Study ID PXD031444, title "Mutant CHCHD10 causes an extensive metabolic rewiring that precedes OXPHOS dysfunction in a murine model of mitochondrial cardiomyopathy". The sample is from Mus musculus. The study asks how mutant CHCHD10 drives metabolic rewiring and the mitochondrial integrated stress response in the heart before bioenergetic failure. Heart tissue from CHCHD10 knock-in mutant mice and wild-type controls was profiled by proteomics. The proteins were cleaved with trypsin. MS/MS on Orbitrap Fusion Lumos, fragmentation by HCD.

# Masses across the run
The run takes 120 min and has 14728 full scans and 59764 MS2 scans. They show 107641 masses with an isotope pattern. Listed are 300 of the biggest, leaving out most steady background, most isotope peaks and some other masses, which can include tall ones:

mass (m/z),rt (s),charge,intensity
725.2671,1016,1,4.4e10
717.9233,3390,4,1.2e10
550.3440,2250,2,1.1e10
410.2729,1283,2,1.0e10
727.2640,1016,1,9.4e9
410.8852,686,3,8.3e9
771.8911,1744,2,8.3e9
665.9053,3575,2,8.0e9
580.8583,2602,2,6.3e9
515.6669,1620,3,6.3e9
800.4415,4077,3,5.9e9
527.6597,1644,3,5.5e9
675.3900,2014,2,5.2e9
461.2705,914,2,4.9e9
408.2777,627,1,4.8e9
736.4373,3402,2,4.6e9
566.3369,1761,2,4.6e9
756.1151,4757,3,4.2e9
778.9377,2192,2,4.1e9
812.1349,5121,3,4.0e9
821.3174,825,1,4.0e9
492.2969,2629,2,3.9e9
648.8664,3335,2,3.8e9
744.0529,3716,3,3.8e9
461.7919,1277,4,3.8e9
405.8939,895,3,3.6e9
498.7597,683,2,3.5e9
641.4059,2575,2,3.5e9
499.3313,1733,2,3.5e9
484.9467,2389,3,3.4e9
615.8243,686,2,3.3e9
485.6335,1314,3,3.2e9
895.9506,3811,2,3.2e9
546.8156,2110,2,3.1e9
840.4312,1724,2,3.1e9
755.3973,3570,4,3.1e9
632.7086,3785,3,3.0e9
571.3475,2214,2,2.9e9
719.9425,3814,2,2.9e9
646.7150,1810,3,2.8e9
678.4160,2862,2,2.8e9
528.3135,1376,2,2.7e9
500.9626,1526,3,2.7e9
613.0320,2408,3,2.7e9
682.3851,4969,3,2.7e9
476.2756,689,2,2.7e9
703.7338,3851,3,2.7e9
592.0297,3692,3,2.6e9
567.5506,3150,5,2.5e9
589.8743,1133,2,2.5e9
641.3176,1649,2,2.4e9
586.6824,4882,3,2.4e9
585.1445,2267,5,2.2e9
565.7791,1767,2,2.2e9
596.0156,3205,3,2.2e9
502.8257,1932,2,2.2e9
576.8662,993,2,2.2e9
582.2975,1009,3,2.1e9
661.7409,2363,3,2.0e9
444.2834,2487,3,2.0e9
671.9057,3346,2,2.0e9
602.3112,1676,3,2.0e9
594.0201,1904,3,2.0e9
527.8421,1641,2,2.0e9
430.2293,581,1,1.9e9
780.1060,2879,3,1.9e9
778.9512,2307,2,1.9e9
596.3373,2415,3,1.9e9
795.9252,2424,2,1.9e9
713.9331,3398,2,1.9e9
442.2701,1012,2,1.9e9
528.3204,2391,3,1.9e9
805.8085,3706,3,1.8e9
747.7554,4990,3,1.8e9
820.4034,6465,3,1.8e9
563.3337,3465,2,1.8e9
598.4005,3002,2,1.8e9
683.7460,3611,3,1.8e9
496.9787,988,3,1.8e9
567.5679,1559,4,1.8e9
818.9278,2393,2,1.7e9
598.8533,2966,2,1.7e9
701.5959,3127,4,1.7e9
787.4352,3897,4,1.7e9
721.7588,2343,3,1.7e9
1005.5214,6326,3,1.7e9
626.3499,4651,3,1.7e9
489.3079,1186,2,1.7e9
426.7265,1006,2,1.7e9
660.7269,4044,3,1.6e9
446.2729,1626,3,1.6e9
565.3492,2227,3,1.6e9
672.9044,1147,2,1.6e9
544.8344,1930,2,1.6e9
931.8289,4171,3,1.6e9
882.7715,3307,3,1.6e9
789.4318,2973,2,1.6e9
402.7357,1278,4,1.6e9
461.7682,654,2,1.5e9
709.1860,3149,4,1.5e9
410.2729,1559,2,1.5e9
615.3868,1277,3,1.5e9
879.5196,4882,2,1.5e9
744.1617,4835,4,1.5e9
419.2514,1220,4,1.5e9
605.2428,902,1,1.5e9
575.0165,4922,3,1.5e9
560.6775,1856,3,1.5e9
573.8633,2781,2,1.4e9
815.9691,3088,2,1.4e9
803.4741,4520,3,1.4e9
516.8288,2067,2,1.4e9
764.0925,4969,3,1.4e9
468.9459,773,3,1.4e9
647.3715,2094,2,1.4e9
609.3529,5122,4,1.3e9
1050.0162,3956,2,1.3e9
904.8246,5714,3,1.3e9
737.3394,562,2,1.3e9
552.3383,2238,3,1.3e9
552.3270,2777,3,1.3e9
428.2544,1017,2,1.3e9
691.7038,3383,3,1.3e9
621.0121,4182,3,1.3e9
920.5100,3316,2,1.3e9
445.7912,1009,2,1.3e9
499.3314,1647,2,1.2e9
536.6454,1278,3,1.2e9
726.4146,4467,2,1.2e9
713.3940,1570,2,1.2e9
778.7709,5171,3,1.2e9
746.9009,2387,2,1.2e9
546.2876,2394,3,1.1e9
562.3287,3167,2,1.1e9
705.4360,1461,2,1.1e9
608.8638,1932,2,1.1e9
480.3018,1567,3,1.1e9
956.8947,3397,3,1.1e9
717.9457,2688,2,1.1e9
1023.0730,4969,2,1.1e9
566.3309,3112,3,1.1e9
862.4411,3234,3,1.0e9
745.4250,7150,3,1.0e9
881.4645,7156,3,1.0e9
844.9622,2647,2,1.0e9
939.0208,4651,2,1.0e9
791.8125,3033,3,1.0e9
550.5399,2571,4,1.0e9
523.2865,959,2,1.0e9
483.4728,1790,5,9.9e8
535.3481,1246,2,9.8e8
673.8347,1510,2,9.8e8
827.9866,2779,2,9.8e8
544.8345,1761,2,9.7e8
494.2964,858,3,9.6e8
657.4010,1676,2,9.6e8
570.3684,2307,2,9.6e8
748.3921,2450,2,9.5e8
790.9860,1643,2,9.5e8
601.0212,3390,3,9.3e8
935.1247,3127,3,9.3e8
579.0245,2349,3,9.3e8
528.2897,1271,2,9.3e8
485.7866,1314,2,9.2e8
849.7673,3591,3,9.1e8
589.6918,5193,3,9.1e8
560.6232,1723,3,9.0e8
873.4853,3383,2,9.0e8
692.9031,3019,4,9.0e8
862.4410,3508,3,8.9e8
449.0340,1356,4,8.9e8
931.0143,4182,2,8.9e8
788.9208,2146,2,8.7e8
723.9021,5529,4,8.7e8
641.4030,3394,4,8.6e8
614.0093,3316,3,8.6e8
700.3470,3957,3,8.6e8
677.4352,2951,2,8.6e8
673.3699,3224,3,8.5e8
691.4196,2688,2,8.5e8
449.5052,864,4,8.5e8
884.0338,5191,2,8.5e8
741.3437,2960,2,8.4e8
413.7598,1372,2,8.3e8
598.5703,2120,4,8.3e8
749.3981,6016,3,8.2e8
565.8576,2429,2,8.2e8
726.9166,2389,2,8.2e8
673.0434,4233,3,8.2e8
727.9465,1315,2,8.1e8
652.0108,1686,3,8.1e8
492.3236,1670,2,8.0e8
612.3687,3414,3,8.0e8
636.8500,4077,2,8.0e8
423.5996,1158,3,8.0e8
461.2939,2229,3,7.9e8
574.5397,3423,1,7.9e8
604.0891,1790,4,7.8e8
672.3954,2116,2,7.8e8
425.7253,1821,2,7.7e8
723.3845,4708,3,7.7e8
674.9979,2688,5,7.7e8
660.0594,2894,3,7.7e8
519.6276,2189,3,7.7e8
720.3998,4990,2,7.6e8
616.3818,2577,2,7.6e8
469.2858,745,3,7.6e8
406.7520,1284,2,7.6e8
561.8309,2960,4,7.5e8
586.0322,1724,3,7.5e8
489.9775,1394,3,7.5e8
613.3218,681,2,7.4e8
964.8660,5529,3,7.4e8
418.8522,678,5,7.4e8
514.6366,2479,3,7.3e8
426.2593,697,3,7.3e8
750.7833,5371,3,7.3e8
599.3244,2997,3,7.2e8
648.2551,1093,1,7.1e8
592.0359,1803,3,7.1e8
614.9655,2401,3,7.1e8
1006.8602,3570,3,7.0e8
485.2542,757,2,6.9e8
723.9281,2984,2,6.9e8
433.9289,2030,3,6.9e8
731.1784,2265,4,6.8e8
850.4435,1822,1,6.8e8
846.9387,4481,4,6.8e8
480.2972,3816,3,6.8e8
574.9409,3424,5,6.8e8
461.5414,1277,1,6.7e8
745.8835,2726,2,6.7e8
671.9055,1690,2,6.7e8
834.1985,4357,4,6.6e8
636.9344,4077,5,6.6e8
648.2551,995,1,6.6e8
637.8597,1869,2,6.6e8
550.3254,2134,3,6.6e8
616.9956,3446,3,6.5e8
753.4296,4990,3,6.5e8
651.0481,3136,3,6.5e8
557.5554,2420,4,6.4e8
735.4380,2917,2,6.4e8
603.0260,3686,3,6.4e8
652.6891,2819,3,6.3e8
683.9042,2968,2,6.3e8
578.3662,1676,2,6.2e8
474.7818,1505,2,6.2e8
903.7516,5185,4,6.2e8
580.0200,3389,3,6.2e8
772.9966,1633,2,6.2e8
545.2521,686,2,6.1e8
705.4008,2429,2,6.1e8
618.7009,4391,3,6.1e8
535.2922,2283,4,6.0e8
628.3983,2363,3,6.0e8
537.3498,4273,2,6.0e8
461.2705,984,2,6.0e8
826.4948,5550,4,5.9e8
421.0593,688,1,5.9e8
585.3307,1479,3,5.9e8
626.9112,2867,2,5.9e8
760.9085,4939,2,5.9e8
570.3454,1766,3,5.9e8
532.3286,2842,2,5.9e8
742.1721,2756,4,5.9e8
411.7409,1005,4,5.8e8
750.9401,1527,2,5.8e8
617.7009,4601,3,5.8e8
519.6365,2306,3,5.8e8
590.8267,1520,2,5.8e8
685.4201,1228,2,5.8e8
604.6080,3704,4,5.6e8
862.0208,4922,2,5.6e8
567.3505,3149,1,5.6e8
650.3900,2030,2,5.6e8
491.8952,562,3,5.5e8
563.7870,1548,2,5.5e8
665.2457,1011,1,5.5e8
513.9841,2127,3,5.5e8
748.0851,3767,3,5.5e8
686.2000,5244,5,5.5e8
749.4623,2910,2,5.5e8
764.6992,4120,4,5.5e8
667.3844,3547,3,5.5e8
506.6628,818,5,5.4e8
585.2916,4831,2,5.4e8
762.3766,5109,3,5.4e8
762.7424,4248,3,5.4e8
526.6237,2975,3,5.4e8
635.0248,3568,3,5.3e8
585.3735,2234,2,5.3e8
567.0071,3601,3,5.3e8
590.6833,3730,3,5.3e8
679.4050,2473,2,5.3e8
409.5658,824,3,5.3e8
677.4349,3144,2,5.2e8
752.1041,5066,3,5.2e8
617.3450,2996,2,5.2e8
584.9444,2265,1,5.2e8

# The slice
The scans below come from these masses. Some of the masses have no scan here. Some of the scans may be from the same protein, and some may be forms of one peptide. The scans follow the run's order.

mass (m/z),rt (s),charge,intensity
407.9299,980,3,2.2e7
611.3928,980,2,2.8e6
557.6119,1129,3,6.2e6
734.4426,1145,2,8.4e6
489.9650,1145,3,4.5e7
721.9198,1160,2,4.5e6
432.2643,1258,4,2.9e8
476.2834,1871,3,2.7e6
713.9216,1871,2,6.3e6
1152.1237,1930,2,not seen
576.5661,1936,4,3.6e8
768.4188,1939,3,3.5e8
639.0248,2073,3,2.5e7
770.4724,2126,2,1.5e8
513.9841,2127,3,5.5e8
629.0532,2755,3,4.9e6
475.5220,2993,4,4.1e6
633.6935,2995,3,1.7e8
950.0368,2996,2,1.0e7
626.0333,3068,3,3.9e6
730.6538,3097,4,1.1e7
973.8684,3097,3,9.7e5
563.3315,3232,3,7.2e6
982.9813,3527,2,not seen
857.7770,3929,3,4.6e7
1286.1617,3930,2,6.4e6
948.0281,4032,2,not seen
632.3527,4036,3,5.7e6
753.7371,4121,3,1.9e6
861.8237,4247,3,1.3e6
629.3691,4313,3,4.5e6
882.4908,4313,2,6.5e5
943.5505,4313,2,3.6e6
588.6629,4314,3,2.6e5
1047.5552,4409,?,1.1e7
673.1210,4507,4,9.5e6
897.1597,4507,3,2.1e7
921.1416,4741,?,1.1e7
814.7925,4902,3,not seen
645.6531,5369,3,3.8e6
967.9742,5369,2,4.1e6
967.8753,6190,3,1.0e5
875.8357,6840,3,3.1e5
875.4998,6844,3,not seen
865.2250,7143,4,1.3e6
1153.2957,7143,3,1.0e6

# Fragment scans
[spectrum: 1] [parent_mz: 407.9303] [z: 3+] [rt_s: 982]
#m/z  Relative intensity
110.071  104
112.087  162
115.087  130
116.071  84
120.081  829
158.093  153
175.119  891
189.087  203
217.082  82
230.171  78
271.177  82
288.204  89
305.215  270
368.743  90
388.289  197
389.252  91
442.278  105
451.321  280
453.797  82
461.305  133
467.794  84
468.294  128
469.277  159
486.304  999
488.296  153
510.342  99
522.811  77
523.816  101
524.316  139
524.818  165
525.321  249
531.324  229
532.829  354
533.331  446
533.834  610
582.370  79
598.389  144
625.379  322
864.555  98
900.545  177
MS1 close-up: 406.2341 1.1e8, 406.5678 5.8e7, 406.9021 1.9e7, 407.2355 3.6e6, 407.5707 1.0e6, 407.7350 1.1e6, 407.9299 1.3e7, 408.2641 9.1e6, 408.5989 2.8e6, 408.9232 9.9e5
Proposed peptide: FK[TMTpro]RPTLR (0.98)
Source protein: Troponin I, cardiac muscle (Tnni3, P48787)
Assigned peaks:
y1 175.119
y2 288.204
y3 389.252
y4 486.304
b3^2+ 368.743
b5^2+ 467.794
y1-17 158.093
y2-17 271.177
y4-18 468.294
y4-17 469.277
y5-17 625.379
immonium R-17 112.087
immonium F 120.081
tag ion 305.215

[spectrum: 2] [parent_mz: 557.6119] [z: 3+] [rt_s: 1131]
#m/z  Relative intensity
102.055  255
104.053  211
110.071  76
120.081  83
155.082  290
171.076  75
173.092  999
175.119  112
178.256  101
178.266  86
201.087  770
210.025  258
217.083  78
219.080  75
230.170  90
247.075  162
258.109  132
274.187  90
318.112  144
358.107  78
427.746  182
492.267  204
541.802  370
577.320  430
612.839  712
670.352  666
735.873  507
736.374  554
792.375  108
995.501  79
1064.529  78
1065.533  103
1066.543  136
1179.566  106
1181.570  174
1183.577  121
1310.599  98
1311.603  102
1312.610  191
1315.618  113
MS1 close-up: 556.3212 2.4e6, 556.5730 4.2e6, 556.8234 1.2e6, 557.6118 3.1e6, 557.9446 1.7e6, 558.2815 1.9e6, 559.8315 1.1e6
Proposed peptide: AEMDAAVESC[Carbamidomethyl]K[TMTpro]R (0.99)
Source protein: Methylmalonate-semialdehyde/malonate-semialdehyde dehydrogenase [acylating], mitochondrial (Aldh6a1, Q9EQ20)
Assigned peaks:
y1 175.119
y4^2+ 427.746
y5^2+ 492.267
y6^2+ 541.802
y7^2+ 577.320
y8^2+ 612.839
y9^2+ 670.352
y10^2+ 735.873
b2 201.087
a2 173.092
internal ES 217.083
internal MD-28 219.080
internal MD 247.075
internal DAA 258.109
internal MDA 318.112
immonium E 102.055
immonium M 104.053
y10^2+ isotope 736.374

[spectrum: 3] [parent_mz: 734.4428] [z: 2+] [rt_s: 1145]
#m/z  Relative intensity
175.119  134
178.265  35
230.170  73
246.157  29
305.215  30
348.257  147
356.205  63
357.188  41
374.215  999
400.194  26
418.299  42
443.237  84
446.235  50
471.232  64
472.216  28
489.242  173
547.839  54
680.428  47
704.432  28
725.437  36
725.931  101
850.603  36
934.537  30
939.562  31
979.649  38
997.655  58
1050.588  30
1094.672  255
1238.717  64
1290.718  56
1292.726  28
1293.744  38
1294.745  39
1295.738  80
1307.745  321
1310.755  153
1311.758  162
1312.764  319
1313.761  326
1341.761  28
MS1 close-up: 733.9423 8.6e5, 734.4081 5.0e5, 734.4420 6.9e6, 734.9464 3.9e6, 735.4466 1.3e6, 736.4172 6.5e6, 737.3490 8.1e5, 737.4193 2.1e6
Proposed peptide: [TMTpro]-LK[TMTpro]EENAR (0.99)
Source protein: Coiled-coil domain-containing protein 89 (Ccdc89, Q9DA73)
Assigned peaks:
y1 175.119
y2 246.157
y4 489.242
y6 1050.588
b1 418.299
b2 850.603
b3 979.649
y4-18 471.232
y4-17 472.216
prec-18^2+ 725.437
prec-17^2+ 725.931
tag ion 305.215

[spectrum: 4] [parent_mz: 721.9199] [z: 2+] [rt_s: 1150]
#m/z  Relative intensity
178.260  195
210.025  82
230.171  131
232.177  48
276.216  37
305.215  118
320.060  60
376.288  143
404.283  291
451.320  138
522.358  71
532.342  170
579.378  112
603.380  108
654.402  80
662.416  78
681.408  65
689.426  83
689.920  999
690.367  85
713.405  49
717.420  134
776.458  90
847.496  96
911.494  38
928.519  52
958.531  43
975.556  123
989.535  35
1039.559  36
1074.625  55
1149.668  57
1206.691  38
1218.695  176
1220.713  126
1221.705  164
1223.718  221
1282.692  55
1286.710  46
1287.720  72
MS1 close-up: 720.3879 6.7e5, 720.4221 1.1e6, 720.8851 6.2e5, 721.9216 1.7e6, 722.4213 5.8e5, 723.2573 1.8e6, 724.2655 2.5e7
Proposed peptide: [TMTpro]-VQANM[Oxidation]GAK[TMTpro] (0.99)
Source protein: Methylmalonate-semialdehyde/malonate-semialdehyde dehydrogenase [acylating], mitochondrial (Aldh6a1, Q9EQ20)
Assigned peaks:
y1 451.320
y2 522.358
y3 579.378
y6 911.494
y7 1039.559
b1 404.283
b2 532.342
b3 603.380
b4 717.420
y4-64 662.416
y5-64 776.458
y6-64 847.496
y7-64 975.556
b7-64 928.519
a1 376.288
a4 689.426
prec-64^2+ 689.920
prec-17^2+ 713.405
tag ion 305.215

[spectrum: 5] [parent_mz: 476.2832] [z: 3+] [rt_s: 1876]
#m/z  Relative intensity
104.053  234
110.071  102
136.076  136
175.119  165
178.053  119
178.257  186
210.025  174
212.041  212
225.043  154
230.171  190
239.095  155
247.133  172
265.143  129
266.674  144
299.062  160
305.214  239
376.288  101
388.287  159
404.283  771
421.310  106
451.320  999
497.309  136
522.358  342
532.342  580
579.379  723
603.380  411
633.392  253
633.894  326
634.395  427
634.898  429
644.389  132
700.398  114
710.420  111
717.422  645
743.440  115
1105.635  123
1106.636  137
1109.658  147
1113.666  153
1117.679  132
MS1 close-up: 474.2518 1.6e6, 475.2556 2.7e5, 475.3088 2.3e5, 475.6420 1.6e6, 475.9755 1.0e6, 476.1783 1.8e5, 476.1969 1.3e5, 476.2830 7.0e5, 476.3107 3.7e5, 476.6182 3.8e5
Against scan 4, this peptide measures about 16.00 Da lighter. The peaks in common include that scan's b1, b2, b3, b4, y1, y2 and y3.
Proposed peptide: [TMTpro]-VQANMGAK[TMTpro] (0.99)
Source protein: Methylmalonate-semialdehyde/malonate-semialdehyde dehydrogenase [acylating], mitochondrial (Aldh6a1, Q9EQ20)
Assigned peaks:
y1 451.320
y2 522.358
y3 579.379
y4 710.420
b1 404.283
b2 532.342
b3 603.380
b4 717.422
b4-17 700.398
a1 376.288
immonium M 104.053
tag ion 305.214

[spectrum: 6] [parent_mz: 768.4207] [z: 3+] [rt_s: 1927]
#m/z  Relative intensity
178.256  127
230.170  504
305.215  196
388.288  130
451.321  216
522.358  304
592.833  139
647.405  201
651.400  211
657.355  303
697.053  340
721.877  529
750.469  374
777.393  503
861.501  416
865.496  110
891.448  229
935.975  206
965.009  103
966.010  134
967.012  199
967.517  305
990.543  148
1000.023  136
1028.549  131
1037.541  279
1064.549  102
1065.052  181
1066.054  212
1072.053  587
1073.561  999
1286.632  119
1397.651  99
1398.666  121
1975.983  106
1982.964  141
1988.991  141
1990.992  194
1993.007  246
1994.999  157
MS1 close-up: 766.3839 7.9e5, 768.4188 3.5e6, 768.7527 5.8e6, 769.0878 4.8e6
Proposed peptide: VDK[TMTpro]VDEERYDVEAK[TMTpro] (0.99)
Source protein: Troponin I, cardiac muscle (Tnni3, P48787)
Assigned peaks:
y1 451.321
y2 522.358
y3 651.400
y4 750.469
y5 865.496
y7^2+ 592.833
y8^2+ 657.355
y9^2+ 721.877
y12^3+ 697.053
b3 647.405
b5 861.501
b6 990.543
b10^2+ 777.393
b12^2+ 891.448
tag ion 305.215

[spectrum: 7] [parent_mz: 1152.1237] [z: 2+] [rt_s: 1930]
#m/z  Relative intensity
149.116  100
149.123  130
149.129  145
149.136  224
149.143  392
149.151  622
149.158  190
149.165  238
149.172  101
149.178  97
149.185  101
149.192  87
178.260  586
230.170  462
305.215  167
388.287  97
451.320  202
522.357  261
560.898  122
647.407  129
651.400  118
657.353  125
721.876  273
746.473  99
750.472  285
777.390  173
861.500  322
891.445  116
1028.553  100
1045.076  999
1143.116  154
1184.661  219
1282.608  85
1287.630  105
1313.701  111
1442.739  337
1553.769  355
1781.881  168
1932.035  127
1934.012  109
The same neutral mass as scan 6, at another charge and at about the same time. Recurring here: scan 6's b10^2+, b12^2+, y1, y2, y3, y4, y8^2+ and y9^2+.
Proposed peptide: VDK[TMTpro]VDEERYDVEAK[TMTpro] (0.99)
Source protein: Troponin I, cardiac muscle (Tnni3, P48787)
Assigned peaks:
y1 451.320
y2 522.357
y3 651.400
y4 750.472
y6 1028.553
y7 1184.661
y8 1313.701
y8^2+ 657.353
y9 1442.739
y9^2+ 721.876
y12^2+ 1045.076
b3 647.407
b4 746.473
b5 861.500
b10 1553.769
b10^2+ 777.390
b12 1781.881
b12^2+ 891.445
prec-18^2+ 1143.116
tag ion 305.215

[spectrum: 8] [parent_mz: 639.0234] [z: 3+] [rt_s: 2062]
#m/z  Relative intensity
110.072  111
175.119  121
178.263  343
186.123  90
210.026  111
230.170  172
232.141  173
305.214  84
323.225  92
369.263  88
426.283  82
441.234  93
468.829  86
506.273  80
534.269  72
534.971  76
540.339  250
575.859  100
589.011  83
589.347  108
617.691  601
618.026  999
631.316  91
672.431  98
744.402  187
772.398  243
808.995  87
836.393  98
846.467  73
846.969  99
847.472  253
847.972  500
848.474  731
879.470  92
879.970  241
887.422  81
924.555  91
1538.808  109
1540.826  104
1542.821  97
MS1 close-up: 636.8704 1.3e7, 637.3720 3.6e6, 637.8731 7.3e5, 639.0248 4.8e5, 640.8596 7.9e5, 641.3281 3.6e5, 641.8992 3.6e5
Proposed peptide: [TMTpro]-K[TMTpro]NIDALSGM[Oxidation]EGR (0.90)
Source protein: Troponin I, cardiac muscle (Tnni3, P48787)
Assigned peaks:
y1 175.119
y2 232.141
y8 836.393
b1^2+ 369.263
b2^2+ 426.283
b4^2+ 540.339
b5^2+ 575.859
y8-64 772.398
y9-64 887.422
prec-64^3+ 617.691
tag ion 305.214
prec-64^3+ isotope 618.026

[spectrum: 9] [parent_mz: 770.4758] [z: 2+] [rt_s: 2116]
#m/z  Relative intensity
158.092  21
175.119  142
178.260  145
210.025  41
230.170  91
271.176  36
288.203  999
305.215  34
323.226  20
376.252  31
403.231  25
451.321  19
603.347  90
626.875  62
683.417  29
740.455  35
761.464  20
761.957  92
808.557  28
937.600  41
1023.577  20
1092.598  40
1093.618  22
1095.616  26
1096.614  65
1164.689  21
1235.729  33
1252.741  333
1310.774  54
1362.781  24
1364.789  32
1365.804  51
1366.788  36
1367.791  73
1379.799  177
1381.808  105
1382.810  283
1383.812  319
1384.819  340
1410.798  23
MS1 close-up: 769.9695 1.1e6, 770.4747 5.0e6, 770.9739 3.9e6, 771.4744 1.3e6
Proposed peptide: [TMTpro]-AK[TMTpro]ESLDLR (0.99)
Source protein: Troponin I, cardiac muscle (Tnni3, P48787)
Assigned peaks:
y1 175.119
y2 288.203
y3 403.231
y5 603.347
y7 1164.689
b1 376.252
b2 808.557
b3 937.600
b6 1252.741
b6^2+ 626.875
b7^2+ 683.417
y1-17 158.092
y2-17 271.176
prec-18^2+ 761.464
prec-17^2+ 761.957
tag ion 305.215

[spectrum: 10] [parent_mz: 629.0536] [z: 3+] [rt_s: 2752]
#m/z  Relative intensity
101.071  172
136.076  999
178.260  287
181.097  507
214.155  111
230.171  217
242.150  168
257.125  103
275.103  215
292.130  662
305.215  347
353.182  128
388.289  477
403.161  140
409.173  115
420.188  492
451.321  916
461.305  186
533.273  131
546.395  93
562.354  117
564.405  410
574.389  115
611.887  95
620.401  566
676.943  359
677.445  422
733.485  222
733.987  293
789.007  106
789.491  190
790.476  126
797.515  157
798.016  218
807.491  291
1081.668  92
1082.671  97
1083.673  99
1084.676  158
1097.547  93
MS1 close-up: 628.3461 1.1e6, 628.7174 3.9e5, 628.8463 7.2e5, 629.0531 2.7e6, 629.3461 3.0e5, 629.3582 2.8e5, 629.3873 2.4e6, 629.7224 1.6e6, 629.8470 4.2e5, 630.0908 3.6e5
Proposed peptide: YQQLIK[TMTpro]ENLK[TMTpro] (0.99)
Source protein: Methylmalonate-semialdehyde/malonate-semialdehyde dehydrogenase [acylating], mitochondrial (Aldh6a1, Q9EQ20)
Assigned peaks:
y1 451.321
y2 564.405
y4 807.491
y5^2+ 620.401
y6^2+ 676.943
y7^2+ 733.485
y8^2+ 797.515
b2 292.130
b3 420.188
b4 533.273
y2-18 546.395
y5-17^2+ 611.887
y8-17^2+ 789.007
b2-17 275.103
b3-17 403.161
internal QL-28 214.155
internal QL 242.150
internal QQ 257.125
internal K[TMTpro]E 562.354
immonium Q 101.071
immonium Y 136.076
tag ion 305.215
y6^2+ isotope 677.445
y7^2+ isotope 733.987
y8^2+ isotope 798.016

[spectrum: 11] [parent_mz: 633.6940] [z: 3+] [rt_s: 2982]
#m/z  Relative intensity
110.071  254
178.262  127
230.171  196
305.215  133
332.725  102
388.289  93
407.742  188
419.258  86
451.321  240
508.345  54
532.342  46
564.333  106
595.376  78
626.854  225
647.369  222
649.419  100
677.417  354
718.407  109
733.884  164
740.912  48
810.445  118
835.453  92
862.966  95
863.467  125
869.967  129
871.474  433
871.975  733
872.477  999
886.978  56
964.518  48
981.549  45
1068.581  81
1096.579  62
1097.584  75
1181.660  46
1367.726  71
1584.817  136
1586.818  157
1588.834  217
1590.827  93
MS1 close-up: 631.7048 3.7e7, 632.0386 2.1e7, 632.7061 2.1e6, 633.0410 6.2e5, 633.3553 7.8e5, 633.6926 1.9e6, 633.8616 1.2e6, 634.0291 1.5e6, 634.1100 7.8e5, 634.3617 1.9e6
Proposed peptide: [TMTpro]-NIDALSGMEGRK[TMTpro] (0.99)
Source protein: Troponin I, cardiac muscle (Tnni3, P48787)
Assigned peaks:
y1 451.321
y3^2+ 332.725
y6 981.549
y7 1068.581
y8 1181.660
y9^2+ 626.854
y10 1367.726
y11^2+ 740.912
b1 419.258
b2 532.342
b3 647.369
b4 718.407
y6-17 964.518
tag ion 305.215

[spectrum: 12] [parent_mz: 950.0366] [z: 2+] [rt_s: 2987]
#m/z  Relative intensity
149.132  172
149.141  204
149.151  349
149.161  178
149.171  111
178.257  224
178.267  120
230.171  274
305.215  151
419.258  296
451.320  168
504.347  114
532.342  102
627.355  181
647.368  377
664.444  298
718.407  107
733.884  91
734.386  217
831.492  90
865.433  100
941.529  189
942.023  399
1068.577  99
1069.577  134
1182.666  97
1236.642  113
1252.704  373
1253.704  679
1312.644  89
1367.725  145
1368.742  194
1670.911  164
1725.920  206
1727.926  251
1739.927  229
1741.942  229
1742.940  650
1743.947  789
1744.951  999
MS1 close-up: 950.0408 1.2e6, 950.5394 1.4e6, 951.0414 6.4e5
The same neutral mass as scan 11, in a different charge state and at about the same time. The peaks in common include scan 11's b1, b2, b3, b4, y1, y7 and y10.
Proposed peptide: [TMTpro]-NIDALSGMEGRK[TMTpro] (0.99)
Source protein: Troponin I, cardiac muscle (Tnni3, P48787)
Assigned peaks:
y1 451.320
y3 664.444
y7 1068.577
y9 1252.704
y10 1367.725
b1 419.258
b2 532.342
b3 647.368
b4 718.407
b5 831.492
a2 504.347
prec-17^2+ 941.529
tag ion 305.215
prec-17^2+ isotope 942.023

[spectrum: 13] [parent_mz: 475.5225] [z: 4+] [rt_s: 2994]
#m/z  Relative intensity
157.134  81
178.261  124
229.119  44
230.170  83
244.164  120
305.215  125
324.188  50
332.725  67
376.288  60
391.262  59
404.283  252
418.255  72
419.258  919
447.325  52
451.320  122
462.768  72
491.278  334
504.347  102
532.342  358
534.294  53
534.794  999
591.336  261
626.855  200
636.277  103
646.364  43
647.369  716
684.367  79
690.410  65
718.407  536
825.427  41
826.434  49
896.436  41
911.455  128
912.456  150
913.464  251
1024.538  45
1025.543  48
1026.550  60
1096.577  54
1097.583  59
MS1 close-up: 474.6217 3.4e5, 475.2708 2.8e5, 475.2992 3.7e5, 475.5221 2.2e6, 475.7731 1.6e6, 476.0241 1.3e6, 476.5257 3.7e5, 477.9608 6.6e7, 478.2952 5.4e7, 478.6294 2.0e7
Same neutral mass as scan 11, at another charge and at about the same time. The peaks in common include scan 11's b1, b2, b3, b4, y1, y3^2+ and y9^2+.
Proposed peptide: [TMTpro]-NIDALSGMEGRK[TMTpro] (0.99)
Source protein: Troponin I, cardiac muscle (Tnni3, P48787)
Assigned peaks:
y1 451.320
y3^2+ 332.725
y5^2+ 462.768
y6^2+ 491.278
y7^2+ 534.794
y8^2+ 591.336
y9^2+ 626.855
y10^2+ 684.367
b1 419.258
b2 532.342
b3 647.369
b4 718.407
a1 391.262
a2 504.347
a4 690.410
internal ID 229.119
tag ion 305.215

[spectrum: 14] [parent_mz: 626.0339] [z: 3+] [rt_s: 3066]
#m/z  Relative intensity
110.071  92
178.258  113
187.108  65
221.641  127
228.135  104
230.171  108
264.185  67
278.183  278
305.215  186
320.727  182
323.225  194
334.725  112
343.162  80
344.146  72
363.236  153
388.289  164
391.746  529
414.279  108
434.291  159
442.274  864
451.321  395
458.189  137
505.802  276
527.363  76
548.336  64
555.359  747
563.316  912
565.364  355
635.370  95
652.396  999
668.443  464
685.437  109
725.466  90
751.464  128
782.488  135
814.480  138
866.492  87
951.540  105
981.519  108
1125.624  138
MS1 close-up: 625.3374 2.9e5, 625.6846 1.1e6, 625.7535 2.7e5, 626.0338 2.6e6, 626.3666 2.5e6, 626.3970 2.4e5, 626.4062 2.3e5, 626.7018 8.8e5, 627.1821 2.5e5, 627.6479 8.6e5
Proposed peptide: [TMTpro]-HLIGGLDDVSNK[TMTpro] (0.99)
Source protein: cGMP-dependent protein kinase 1 (Prkg1, P0C605)
Assigned peaks:
y1 451.321
y2 565.364
y3 652.396
y4 751.464
y5 866.492
y6 981.519
b1 442.274
b1^2+ 221.641
b2 555.359
b2^2+ 278.183
b3 668.443
b3^2+ 334.725
b4 725.466
b4^2+ 363.236
b5 782.488
b5^2+ 391.746
b7^2+ 505.802
b8 1125.624
b8^2+ 563.316
y1-17 434.291
y2-17 548.336
y3-17 635.370
a1 414.279
a2 527.363
internal VS 187.108
internal IGG 228.135
internal GGLD 343.162
internal LDD 344.146
immonium H 110.071
tag ion 305.215

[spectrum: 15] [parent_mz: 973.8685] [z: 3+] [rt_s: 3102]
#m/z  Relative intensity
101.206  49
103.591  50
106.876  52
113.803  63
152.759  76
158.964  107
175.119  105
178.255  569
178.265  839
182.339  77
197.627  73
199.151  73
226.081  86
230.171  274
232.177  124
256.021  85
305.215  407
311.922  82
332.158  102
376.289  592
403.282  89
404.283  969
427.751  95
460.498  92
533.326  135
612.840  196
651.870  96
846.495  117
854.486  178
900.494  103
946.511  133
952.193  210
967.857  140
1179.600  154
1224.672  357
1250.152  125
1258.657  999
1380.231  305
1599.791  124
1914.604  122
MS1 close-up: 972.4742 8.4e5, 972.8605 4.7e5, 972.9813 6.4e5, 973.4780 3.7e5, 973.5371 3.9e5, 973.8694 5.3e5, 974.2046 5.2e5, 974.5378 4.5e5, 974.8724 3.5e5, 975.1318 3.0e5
Against scan 2, the neutral mass is about 1248.77 Da heavier. The peaks in common include that scan's y1, y4^2+ and y8^2+.
Proposed peptide: [TMTpro]-VPQSTK[TMTpro]AEMDAAVESC[Carbamidomethyl]K[TMTpro]R (0.90)
Source protein: Methylmalonate-semialdehyde/malonate-semialdehyde dehydrogenase [acylating], mitochondrial (Aldh6a1, Q9EQ20)
Assigned peaks:
y1 175.119
y4 854.486
y4^2+ 427.751
y8 1224.672
y8^2+ 612.840
y11 1599.791
y17^2+ 1258.657
b1 404.283
y17-17^2+ 1250.152
a1 376.289
prec-18^3+ 967.857
tag ion 305.215

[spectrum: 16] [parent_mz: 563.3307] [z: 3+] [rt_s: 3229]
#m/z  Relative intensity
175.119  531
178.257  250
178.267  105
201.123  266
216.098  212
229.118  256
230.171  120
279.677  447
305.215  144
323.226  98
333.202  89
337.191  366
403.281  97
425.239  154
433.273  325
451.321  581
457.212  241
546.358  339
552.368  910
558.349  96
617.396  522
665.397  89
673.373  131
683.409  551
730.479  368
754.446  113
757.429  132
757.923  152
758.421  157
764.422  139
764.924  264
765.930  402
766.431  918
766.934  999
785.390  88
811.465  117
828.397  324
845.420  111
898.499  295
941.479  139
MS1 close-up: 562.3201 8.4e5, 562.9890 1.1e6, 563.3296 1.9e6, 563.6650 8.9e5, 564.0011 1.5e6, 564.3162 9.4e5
Proposed peptide: [TMTpro]-QLALIGDDINRR (0.99)
Source protein: Bcl-2 homologous antagonist/killer (Bak1, O08734)
Assigned peaks:
y1 175.119
y4 558.349
y4^2+ 279.677
y5 673.373
y5^2+ 337.191
y7 845.420
b1 433.273
b2 546.358
b3 617.396
b4 730.479
y7-17 828.397
y8-17 941.479
tag ion 305.215

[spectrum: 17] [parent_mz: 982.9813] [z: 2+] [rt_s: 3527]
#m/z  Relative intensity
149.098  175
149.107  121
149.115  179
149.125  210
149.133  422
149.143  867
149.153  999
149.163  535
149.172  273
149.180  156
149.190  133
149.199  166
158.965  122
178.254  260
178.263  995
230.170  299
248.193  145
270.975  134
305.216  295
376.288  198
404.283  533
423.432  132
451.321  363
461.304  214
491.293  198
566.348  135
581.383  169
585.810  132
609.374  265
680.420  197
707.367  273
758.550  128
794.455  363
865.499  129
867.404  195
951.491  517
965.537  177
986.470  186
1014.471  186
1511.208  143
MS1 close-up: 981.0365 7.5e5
Proposed peptide: [TMTpro]-WTDC[Carbamidomethyl]FPC[Carbamidomethyl]QDK[TMTpro] (0.99)
Source protein: Complement component C8 alpha chain (C8a, Q8K182)
Assigned peaks:
y1 451.321
y2 566.348
y5 951.491
b1 491.293
b3 707.367
b4 867.404
b5 1014.471
a5 986.470
tag ion 305.216

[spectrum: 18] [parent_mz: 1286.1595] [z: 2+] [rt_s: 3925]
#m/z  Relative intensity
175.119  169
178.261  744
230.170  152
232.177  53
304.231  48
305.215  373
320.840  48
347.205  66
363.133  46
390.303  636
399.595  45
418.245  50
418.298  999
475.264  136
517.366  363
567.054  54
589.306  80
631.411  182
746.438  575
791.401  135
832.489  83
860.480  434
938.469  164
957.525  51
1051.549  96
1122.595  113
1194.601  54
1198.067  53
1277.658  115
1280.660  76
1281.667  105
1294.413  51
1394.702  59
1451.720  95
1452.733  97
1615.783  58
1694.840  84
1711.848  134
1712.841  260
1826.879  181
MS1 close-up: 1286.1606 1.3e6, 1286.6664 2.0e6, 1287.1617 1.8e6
Proposed peptide: [TMTpro]-IVNDNPYGNGTAIFTTNGATAR (0.99)
Source protein: Methylmalonate-semialdehyde/malonate-semialdehyde dehydrogenase [acylating], mitochondrial (Aldh6a1, Q9EQ20)
Assigned peaks:
y1 175.119
y3 347.205
y4 418.245
y5 475.264
y6 589.306
y8 791.401
y9 938.469
y10 1051.549
y11 1122.595
y13 1280.660
y14 1394.702
y15 1451.720
y17 1711.848
b1 418.298
b2 517.366
b3 631.411
b4 746.438
b5 860.480
b6 957.525
a1 390.303
a5 832.489
prec-17^2+ 1277.658
tag ion 305.215
y13 isotope 1281.667
y15 isotope 1452.733
y17 isotope 1712.841

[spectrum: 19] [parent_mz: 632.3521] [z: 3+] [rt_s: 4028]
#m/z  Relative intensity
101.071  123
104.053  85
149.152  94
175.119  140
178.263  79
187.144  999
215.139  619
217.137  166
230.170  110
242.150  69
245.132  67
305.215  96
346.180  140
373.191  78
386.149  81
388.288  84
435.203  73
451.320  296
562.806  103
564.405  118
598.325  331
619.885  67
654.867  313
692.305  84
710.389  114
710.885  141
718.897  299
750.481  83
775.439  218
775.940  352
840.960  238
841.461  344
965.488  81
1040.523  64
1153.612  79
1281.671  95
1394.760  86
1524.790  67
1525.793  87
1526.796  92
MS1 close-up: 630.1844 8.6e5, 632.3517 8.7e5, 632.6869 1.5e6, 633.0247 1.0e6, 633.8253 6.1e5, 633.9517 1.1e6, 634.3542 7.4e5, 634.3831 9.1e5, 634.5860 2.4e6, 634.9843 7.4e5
Proposed peptide: TLMLQIAK[TMTpro]QEMER (0.99)
Source protein: Troponin I, cardiac muscle (Tnni3, P48787)
Assigned peaks:
y1 175.119
y3 435.203
y5 692.305
y6^2+ 562.806
y7^2+ 598.325
y8^2+ 654.867
y9^2+ 718.897
y10^2+ 775.439
y11^2+ 840.960
b2 215.139
b3 346.180
y9-17^2+ 710.389
a2 187.144
internal LM-28 217.137
internal LQ 242.150
internal LM 245.132
internal MLQ 373.191
immonium Q 101.071
immonium M 104.053
tag ion 305.215
y9-17^2+ isotope 710.885
y10^2+ isotope 775.940
y11^2+ isotope 841.461

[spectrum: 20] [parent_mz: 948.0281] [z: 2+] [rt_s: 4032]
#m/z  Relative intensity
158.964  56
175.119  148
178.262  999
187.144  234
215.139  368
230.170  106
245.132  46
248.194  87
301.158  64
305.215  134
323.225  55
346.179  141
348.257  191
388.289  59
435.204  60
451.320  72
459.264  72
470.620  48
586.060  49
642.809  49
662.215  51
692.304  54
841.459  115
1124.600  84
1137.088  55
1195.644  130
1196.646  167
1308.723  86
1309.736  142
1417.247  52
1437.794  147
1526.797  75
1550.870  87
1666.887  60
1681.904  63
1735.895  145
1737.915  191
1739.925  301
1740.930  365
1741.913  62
The same neutral mass as scan 19, at another charge and at about the same time. Shared peaks include scan 19's b2, b3, y1, y3 and y5.
Proposed peptide: TLMLQIAK[TMTpro]QEMER (0.99)
Source protein: Troponin I, cardiac muscle (Tnni3, P48787)
Assigned peaks:
y1 175.119
y3 435.204
y5 692.304
y6 1124.600
y7 1195.644
y8 1308.723
b2 215.139
b3 346.179
b4 459.264
a2 187.144
tag ion 305.215
y7 isotope 1196.646

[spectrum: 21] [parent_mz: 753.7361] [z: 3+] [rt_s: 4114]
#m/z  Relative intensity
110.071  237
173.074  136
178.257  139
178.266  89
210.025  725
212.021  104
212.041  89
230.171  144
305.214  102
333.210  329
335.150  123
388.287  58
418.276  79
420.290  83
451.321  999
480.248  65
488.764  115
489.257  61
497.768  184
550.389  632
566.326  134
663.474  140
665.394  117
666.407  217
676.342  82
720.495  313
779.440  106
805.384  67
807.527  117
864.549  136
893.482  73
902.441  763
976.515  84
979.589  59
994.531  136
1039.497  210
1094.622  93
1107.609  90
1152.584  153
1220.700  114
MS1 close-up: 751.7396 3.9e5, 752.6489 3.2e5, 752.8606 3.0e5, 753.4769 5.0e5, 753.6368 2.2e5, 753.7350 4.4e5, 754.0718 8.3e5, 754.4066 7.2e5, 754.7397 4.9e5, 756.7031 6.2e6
Proposed peptide: [TMTpro]-FNVNNTILHPEIVEC[Carbamidomethyl]R (0.99)
Source protein: Xaa-Pro dipeptidase (Pepd, Q11136)
Assigned peaks:
y2 335.150
y5 676.342
y6 805.384
y7 902.441
y8 1039.497
y9 1152.584
b2 566.326
b3 665.394
b4 779.440
b5 893.482
b6 994.531
b7 1107.609
b8 1220.700
b6-18 976.515
immonium H 110.071
tag ion 305.214

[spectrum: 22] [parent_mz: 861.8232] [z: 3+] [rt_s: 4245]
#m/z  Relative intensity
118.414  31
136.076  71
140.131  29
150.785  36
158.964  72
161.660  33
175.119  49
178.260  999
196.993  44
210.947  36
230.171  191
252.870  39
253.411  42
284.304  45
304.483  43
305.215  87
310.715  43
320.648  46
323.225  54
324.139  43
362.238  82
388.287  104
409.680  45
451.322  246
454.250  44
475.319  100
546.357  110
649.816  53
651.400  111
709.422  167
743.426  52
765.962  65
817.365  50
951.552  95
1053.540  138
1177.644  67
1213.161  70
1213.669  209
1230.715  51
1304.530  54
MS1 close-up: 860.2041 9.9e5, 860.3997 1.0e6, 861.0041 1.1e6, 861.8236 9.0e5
Proposed peptide: [TMTpro]-GIAYIEFK[TMTpro]SEADAEK[TMTpro] (0.99)
Source protein: Nucleolin (Ncl, P09405)
Assigned peaks:
y1 451.322
y3 651.400
y7 1053.540
y8^2+ 743.426
b1 362.238
b2 475.319
b3 546.357
b4 709.422
b6 951.552
b8^2+ 765.962
immonium Y 136.076
tag ion 305.215

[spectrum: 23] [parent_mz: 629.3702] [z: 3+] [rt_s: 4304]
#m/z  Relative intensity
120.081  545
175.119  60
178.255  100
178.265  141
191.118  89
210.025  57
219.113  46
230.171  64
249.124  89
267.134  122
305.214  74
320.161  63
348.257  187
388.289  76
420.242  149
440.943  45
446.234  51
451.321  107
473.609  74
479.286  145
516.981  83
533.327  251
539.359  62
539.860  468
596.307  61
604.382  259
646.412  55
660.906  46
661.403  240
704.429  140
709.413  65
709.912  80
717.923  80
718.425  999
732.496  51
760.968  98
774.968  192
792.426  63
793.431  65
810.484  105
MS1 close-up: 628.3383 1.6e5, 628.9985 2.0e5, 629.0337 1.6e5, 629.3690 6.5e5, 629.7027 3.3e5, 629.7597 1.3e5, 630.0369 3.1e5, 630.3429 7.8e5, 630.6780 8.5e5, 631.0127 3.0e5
Proposed peptide: [TMTpro]-DILK[TMTpro]ENNIAFT (0.99)
Source protein: Small ribosomal subunit protein mS31 (Mrps31, Q61733)
Assigned peaks:
y2 267.134
b1 420.242
b2 533.327
b3 646.412
b4^2+ 539.860
b5^2+ 604.382
b6^2+ 661.403
b7^2+ 718.425
b8^2+ 774.968
b9^2+ 810.484
y2-18 249.124
y3-18 320.161
b7-18^2+ 709.413
b7-17^2+ 709.912
internal AF-28 191.118
internal AF 219.113
immonium F 120.081
tag ion 305.214

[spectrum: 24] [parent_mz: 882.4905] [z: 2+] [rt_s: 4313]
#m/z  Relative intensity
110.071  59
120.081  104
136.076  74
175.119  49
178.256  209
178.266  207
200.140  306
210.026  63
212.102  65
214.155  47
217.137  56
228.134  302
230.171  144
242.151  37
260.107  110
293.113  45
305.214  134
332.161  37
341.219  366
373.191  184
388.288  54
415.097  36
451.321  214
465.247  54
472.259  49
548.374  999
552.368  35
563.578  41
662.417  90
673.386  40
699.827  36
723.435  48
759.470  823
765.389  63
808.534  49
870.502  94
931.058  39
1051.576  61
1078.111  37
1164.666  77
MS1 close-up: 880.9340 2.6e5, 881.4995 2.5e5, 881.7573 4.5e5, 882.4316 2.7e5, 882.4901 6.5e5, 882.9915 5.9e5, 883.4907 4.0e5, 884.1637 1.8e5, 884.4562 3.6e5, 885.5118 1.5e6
Proposed peptide: NILMQLYEPNPK[TMTpro] (0.99)
Source protein: SPARC-like protein 1 (Sparcl1, P70663)
Assigned peaks:
y1 451.321
y2 548.374
y3 662.417
y4 759.470
y6 1051.576
y7 1164.666
b2 228.134
b3 341.219
b4 472.259
y5-18 870.502
a2 200.140
internal PN 212.102
internal QL-28 214.155
internal QL 242.151
internal MQ 260.107
internal YE 293.113
internal LMQ 373.191
immonium Y 136.076
tag ion 305.214

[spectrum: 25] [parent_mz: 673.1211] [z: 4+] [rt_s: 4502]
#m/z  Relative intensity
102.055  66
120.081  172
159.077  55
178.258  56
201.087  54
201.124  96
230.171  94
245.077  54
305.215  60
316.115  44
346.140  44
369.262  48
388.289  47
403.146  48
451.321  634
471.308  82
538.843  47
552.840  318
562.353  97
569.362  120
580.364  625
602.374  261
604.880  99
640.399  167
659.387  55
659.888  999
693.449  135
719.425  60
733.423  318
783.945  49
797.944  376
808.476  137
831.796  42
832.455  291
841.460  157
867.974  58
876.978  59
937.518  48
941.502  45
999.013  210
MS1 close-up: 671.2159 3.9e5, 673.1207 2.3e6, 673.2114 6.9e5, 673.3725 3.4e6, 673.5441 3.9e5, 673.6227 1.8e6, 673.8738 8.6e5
Proposed peptide: [TMTpro]-K[TMTpro]FGYVDFESAEDLEK[TMTpro] (0.99)
Source protein: Nucleolin (Ncl, P09405)
Assigned peaks:
y1 451.321
y2 580.364
y3 693.449
y4 808.476
y5 937.518
b1^2+ 369.262
b3^2+ 471.308
b4^2+ 552.840
b5^2+ 602.374
b6^2+ 659.888
b7^2+ 733.423
b8^2+ 797.944
b9^2+ 841.460
b10^2+ 876.978
b11^2+ 941.502
b12^2+ 999.013
y2-18 562.353
b9-18^2+ 832.455
b10-18^2+ 867.974
internal SA 159.077
internal AE 201.087
internal ED 245.077
internal AED 316.115
internal SAED 403.146
immonium E 102.055
immonium F 120.081
tag ion 305.215

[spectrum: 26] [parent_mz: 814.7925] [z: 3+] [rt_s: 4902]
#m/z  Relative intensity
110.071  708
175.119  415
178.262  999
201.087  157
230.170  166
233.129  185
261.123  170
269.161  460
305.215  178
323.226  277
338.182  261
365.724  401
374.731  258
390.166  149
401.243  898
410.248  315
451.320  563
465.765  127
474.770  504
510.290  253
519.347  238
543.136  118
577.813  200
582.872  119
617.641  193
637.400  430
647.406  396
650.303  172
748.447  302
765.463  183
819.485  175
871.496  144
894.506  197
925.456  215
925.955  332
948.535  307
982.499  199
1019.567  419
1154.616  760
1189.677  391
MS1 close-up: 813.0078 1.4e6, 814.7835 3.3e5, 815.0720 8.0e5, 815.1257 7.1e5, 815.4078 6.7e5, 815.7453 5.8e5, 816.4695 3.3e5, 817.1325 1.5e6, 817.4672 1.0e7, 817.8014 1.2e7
Proposed peptide: [TMTpro]-TIQTAEALGVPYEQWK[TMTpro] (0.99)
Source protein: 6-phosphofructo-2-kinase/fructose-2,6-bisphosphatase 1 (Pfkfb1, P70266)
Assigned peaks:
y1 451.320
y2 637.400
y3 765.463
y4 894.506
y6 1154.616
y6^2+ 577.813
b2 519.347
b3 647.406
b4 748.447
b5 819.485
b6 948.535
b7 1019.567
b9 1189.677
internal PYE 390.166
tag ion 305.215

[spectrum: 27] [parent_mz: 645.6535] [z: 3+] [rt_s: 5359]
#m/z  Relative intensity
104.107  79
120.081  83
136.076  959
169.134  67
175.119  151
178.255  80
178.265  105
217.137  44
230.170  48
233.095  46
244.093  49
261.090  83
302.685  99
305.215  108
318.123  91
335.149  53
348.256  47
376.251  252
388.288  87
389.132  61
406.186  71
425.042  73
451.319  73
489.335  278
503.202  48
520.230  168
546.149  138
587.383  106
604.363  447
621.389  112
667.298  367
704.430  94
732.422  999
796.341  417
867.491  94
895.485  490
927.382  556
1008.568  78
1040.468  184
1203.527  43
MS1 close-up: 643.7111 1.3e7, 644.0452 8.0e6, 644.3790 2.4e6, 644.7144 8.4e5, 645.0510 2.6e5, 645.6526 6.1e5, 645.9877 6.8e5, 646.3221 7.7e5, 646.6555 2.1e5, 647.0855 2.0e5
Proposed peptide: [TMTpro]-ALDQYLMEFNAC[Carbamidomethyl]R (0.99)
Source protein: Complement component C8 alpha chain (C8a, Q8K182)
Assigned peaks:
y1 175.119
y2 335.149
y3 406.186
y4 520.230
y5 667.298
y6 796.341
y7 927.382
y8 1040.468
y9 1203.527
b1 376.251
b2 489.335
b3 604.363
b4 732.422
b5 895.485
b6 1008.568
y2-17 318.123
y4-17 503.202
a1 348.256
a4 704.430
a5 867.491
internal ME-28 233.095
internal DQ 244.093
internal ME 261.090
immonium F 120.081
immonium Y 136.076
tag ion 305.215

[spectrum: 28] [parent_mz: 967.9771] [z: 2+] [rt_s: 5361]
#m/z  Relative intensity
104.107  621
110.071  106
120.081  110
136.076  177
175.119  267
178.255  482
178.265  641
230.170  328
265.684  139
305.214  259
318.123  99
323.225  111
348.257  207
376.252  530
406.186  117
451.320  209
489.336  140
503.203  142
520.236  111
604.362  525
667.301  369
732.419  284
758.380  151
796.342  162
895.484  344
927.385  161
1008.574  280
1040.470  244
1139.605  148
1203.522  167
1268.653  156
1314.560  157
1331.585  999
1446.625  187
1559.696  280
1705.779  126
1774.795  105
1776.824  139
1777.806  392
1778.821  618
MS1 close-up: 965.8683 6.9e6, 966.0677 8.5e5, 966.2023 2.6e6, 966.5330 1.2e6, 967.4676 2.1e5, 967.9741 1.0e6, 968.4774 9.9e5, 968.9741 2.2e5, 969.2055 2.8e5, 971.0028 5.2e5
The same neutral mass as scan 27, in a different charge state and at about the same time. Recurring here: that scan's y1, y3, y4, y5, y6, y7, y8 and y9.
Proposed peptide: [TMTpro]-ALDQYLMEFNAC[Carbamidomethyl]R (0.99)
Source protein: Complement component C8 alpha chain (C8a, Q8K182)
Assigned peaks:
y1 175.119
y3 406.186
y4 520.236
y5 667.301
y6 796.342
y7 927.385
y8 1040.470
y9 1203.522
y10 1331.585
y11 1446.625
y12 1559.696
b1 376.252
b2 489.336
b3 604.362
b4 732.419
b5 895.484
b6 1008.574
b7 1139.605
b8 1268.653
y2-17 318.123
y4-17 503.203
y10-17 1314.560
a1 348.257
immonium F 120.081
immonium Y 136.076
tag ion 305.214

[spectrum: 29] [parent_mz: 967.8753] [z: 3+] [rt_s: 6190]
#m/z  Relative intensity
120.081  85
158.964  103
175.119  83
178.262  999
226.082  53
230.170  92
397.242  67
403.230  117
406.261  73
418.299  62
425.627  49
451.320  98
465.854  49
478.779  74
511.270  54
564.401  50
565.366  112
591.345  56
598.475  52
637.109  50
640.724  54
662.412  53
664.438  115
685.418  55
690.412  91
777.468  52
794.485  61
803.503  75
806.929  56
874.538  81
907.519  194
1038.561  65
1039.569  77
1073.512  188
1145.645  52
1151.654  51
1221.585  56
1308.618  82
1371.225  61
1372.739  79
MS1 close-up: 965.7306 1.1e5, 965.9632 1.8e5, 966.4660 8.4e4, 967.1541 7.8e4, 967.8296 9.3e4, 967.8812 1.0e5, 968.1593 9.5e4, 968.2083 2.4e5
Proposed peptide: [TMTpro]-TANVIAAEAVTC[Carbamidomethyl]LVIDRDSFK[TMTpro] (0.90)
Source protein: cGMP-dependent protein kinase 1 (Prkg1, P0C605)
Assigned peaks:
y1 451.320
y3 685.418
y5^2+ 478.779
b1 406.261
b3 591.345
b4 690.412
b5 803.503
b6 874.538
b9 1145.645
a4 662.412
immonium F 120.081

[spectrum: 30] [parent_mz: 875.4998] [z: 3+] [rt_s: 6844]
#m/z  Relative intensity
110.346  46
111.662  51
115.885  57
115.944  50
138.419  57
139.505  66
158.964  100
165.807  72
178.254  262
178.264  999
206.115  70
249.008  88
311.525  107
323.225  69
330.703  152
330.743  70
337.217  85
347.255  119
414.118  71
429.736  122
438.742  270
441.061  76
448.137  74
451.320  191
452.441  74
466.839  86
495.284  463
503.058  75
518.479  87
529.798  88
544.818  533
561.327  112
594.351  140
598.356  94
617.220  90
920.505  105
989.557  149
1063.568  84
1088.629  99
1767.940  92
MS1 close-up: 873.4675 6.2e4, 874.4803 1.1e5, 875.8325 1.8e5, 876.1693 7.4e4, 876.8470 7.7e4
Proposed peptide: [TMTpro]-GAQVTDIVVLVVAADDGVM[Oxidation]K[TMTpro] (0.90)
Source protein: Translation initiation factor IF-2, mitochondrial (Mtif2, Q91YJ5)
Assigned peaks:
y1 451.320
y2 598.356
b3 561.327
b7 989.557
b8 1088.629
y6-64 920.505

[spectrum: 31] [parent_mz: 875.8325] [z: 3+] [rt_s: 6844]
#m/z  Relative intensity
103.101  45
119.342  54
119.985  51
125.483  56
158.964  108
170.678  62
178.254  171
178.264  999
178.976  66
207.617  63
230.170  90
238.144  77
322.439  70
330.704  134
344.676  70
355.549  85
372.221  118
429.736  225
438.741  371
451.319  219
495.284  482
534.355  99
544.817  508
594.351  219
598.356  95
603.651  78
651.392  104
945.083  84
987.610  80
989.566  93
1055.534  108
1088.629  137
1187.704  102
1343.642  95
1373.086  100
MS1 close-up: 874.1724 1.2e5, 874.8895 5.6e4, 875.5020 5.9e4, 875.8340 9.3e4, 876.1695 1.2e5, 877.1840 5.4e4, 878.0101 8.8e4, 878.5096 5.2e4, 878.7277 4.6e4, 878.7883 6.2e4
Proposed peptide: [TMTpro]-GAQVTDIVVLVVAADDGVM[Oxidation]K[TMTpro] at M+1 (0.90)
Source protein: Translation initiation factor IF-2, mitochondrial (Mtif2, Q91YJ5)
Assigned peaks:
y1 451.319
y2 598.356
y7 1055.534
b7 989.566
b8 1088.629
b9 1187.704
y2-64 534.355

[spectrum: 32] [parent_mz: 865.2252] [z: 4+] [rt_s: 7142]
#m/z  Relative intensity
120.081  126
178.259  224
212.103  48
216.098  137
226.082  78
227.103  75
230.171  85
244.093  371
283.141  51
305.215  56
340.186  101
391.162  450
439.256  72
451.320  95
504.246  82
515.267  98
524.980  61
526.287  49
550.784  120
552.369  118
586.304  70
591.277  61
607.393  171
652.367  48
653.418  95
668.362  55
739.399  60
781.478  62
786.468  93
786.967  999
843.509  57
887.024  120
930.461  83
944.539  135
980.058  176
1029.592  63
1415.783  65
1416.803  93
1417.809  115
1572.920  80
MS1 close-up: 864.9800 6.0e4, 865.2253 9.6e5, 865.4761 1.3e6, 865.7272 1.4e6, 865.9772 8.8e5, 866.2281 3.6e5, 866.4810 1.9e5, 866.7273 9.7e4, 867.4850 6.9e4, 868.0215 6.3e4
Proposed peptide: NEFLSPELVAAASAVADSLPFDK[TMTpro]QTTK[TMTpro] (0.99)
Source protein: Small ribosomal subunit protein mS31 (Mrps31, Q61733)
Assigned peaks:
y1 451.320
y2 552.369
y3 653.418
y4 781.478
y5^2+ 607.393
y8 1572.920
y8^2+ 786.967
y8^3+ 524.980
y9^2+ 843.509
y10^2+ 887.024
y11^2+ 944.539
y12^2+ 980.058
y13^2+ 1029.592
b2 244.093
b3 391.162
b4 504.246
b5 591.277
b8 930.461
b2-18 226.082
a2 216.098
internal PE 227.103
internal PEL 340.186
internal PELV 439.256
immonium F 120.081
tag ion 305.215

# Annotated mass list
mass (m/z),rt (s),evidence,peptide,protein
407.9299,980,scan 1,FK[TMTpro]RPTLR,Tnni3
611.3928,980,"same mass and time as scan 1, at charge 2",FK[TMTpro]RPTLR,Tnni3
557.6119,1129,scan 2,AEMDAAVESC[Carbamidomethyl]K[TMTpro]R,Aldh6a1
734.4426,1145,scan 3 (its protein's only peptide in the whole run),[TMTpro]-LK[TMTpro]EENAR,Ccdc89 (rests on one peptide)
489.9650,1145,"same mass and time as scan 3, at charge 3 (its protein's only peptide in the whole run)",[TMTpro]-LK[TMTpro]EENAR,Ccdc89 (rests on one peptide)
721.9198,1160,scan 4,[TMTpro]-VQANM[Oxidation]GAK[TMTpro],Aldh6a1
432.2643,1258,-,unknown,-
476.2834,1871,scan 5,[TMTpro]-VQANMGAK[TMTpro],Aldh6a1
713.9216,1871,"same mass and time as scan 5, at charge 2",[TMTpro]-VQANMGAK[TMTpro],Aldh6a1
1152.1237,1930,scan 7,VDK[TMTpro]VDEERYDVEAK[TMTpro],Tnni3
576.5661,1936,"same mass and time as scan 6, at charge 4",VDK[TMTpro]VDEERYDVEAK[TMTpro],Tnni3
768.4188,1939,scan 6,VDK[TMTpro]VDEERYDVEAK[TMTpro],Tnni3
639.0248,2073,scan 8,[TMTpro]-K[TMTpro]NIDALSGM[Oxidation]EGR,Tnni3
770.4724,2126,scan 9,[TMTpro]-AK[TMTpro]ESLDLR,Tnni3
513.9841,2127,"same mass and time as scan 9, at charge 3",[TMTpro]-AK[TMTpro]ESLDLR,Tnni3
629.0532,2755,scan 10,YQQLIK[TMTpro]ENLK[TMTpro],Aldh6a1
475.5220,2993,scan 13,[TMTpro]-NIDALSGMEGRK[TMTpro],Tnni3
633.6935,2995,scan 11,[TMTpro]-NIDALSGMEGRK[TMTpro],Tnni3
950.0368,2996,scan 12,[TMTpro]-NIDALSGMEGRK[TMTpro],Tnni3
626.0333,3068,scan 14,[TMTpro]-HLIGGLDDVSNK[TMTpro],Prkg1
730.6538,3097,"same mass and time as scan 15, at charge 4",[TMTpro]-VPQSTK[TMTpro]AEMDAAVESC[Carbamidomethyl]K[TMTpro]R,Aldh6a1
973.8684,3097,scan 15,[TMTpro]-VPQSTK[TMTpro]AEMDAAVESC[Carbamidomethyl]K[TMTpro]R,Aldh6a1
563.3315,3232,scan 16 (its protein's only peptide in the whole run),[TMTpro]-QLALIGDDINRR,Bak1 (rests on one peptide)
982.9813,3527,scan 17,[TMTpro]-WTDC[Carbamidomethyl]FPC[Carbamidomethyl]QDK[TMTpro],C8a
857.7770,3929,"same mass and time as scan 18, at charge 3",[TMTpro]-IVNDNPYGNGTAIFTTNGATAR,Aldh6a1
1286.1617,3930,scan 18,[TMTpro]-IVNDNPYGNGTAIFTTNGATAR,Aldh6a1
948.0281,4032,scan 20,TLMLQIAK[TMTpro]QEMER,Tnni3
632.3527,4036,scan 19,TLMLQIAK[TMTpro]QEMER,Tnni3
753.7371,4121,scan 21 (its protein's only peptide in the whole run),[TMTpro]-FNVNNTILHPEIVEC[Carbamidomethyl]R,Pepd (rests on one peptide)
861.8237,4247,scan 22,[TMTpro]-GIAYIEFK[TMTpro]SEADAEK[TMTpro],Ncl
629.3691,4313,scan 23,[TMTpro]-DILK[TMTpro]ENNIAFT,Mrps31
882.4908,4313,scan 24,NILMQLYEPNPK[TMTpro],Sparcl1
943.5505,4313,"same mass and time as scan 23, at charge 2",[TMTpro]-DILK[TMTpro]ENNIAFT,Mrps31
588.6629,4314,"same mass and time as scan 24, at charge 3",NILMQLYEPNPK[TMTpro],Sparcl1
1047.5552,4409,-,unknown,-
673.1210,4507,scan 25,[TMTpro]-K[TMTpro]FGYVDFESAEDLEK[TMTpro],Ncl
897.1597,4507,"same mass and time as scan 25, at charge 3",[TMTpro]-K[TMTpro]FGYVDFESAEDLEK[TMTpro],Ncl
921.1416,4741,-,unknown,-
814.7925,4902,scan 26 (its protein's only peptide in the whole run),[TMTpro]-TIQTAEALGVPYEQWK[TMTpro],Pfkfb1 (rests on one peptide)
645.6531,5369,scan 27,[TMTpro]-ALDQYLMEFNAC[Carbamidomethyl]R,C8a
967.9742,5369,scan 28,[TMTpro]-ALDQYLMEFNAC[Carbamidomethyl]R,C8a
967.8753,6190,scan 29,[TMTpro]-TANVIAAEAVTC[Carbamidomethyl]LVIDRDSFK[TMTpro],Prkg1
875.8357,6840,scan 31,[TMTpro]-GAQVTDIVVLVVAADDGVM[Oxidation]K[TMTpro] at M+1,Mtif2
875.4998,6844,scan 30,[TMTpro]-GAQVTDIVVLVVAADDGVM[Oxidation]K[TMTpro],Mtif2
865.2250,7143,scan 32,NEFLSPELVAAASAVADSLPFDK[TMTpro]QTTK[TMTpro],Mrps31
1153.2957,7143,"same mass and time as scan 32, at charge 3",NEFLSPELVAAASAVADSLPFDK[TMTpro]QTTK[TMTpro],Mrps31

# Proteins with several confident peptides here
- Scans 1, 6, 7, 8, 9, 11, 12, 13, 19 and 20: 6 peptides of Troponin I, cardiac muscle (Tnni3, P48787). These scans cover residues 52-64, 105-118, 140-146, 164-171 and 194-206 of its 211 residues.
- Scans 2, 4, 5, 10, 15 and 18: 5 peptides of Methylmalonate-semialdehyde/malonate-semialdehyde dehydrogenase [acylating], mitochondrial (Aldh6a1, Q9EQ20). These scans cover residues 71-88, 108-117, 280-287 and 437-458 of its 535 residues.
- Scans 14 and 29: 2 peptides of cGMP-dependent protein kinase 1 (Prkg1, P0C605). These scans cover residues 302-334 of its 671 residues.
- Scans 17, 27 and 28: 2 peptides of Complement component C8 alpha chain (C8a, Q8K182). These scans cover residues 47-56 and 486-498 of its 587 residues.
- Scans 22 and 25: 2 peptides of Nucleolin (Ncl, P09405). These scans cover residues 350-364 and 432-446 of its 707 residues.
- Scans 23 and 32: 2 peptides of Small ribosomal subunit protein mS31 (Mrps31, Q61733). These scans cover residues 137-163 and 374-384 of its 384 residues.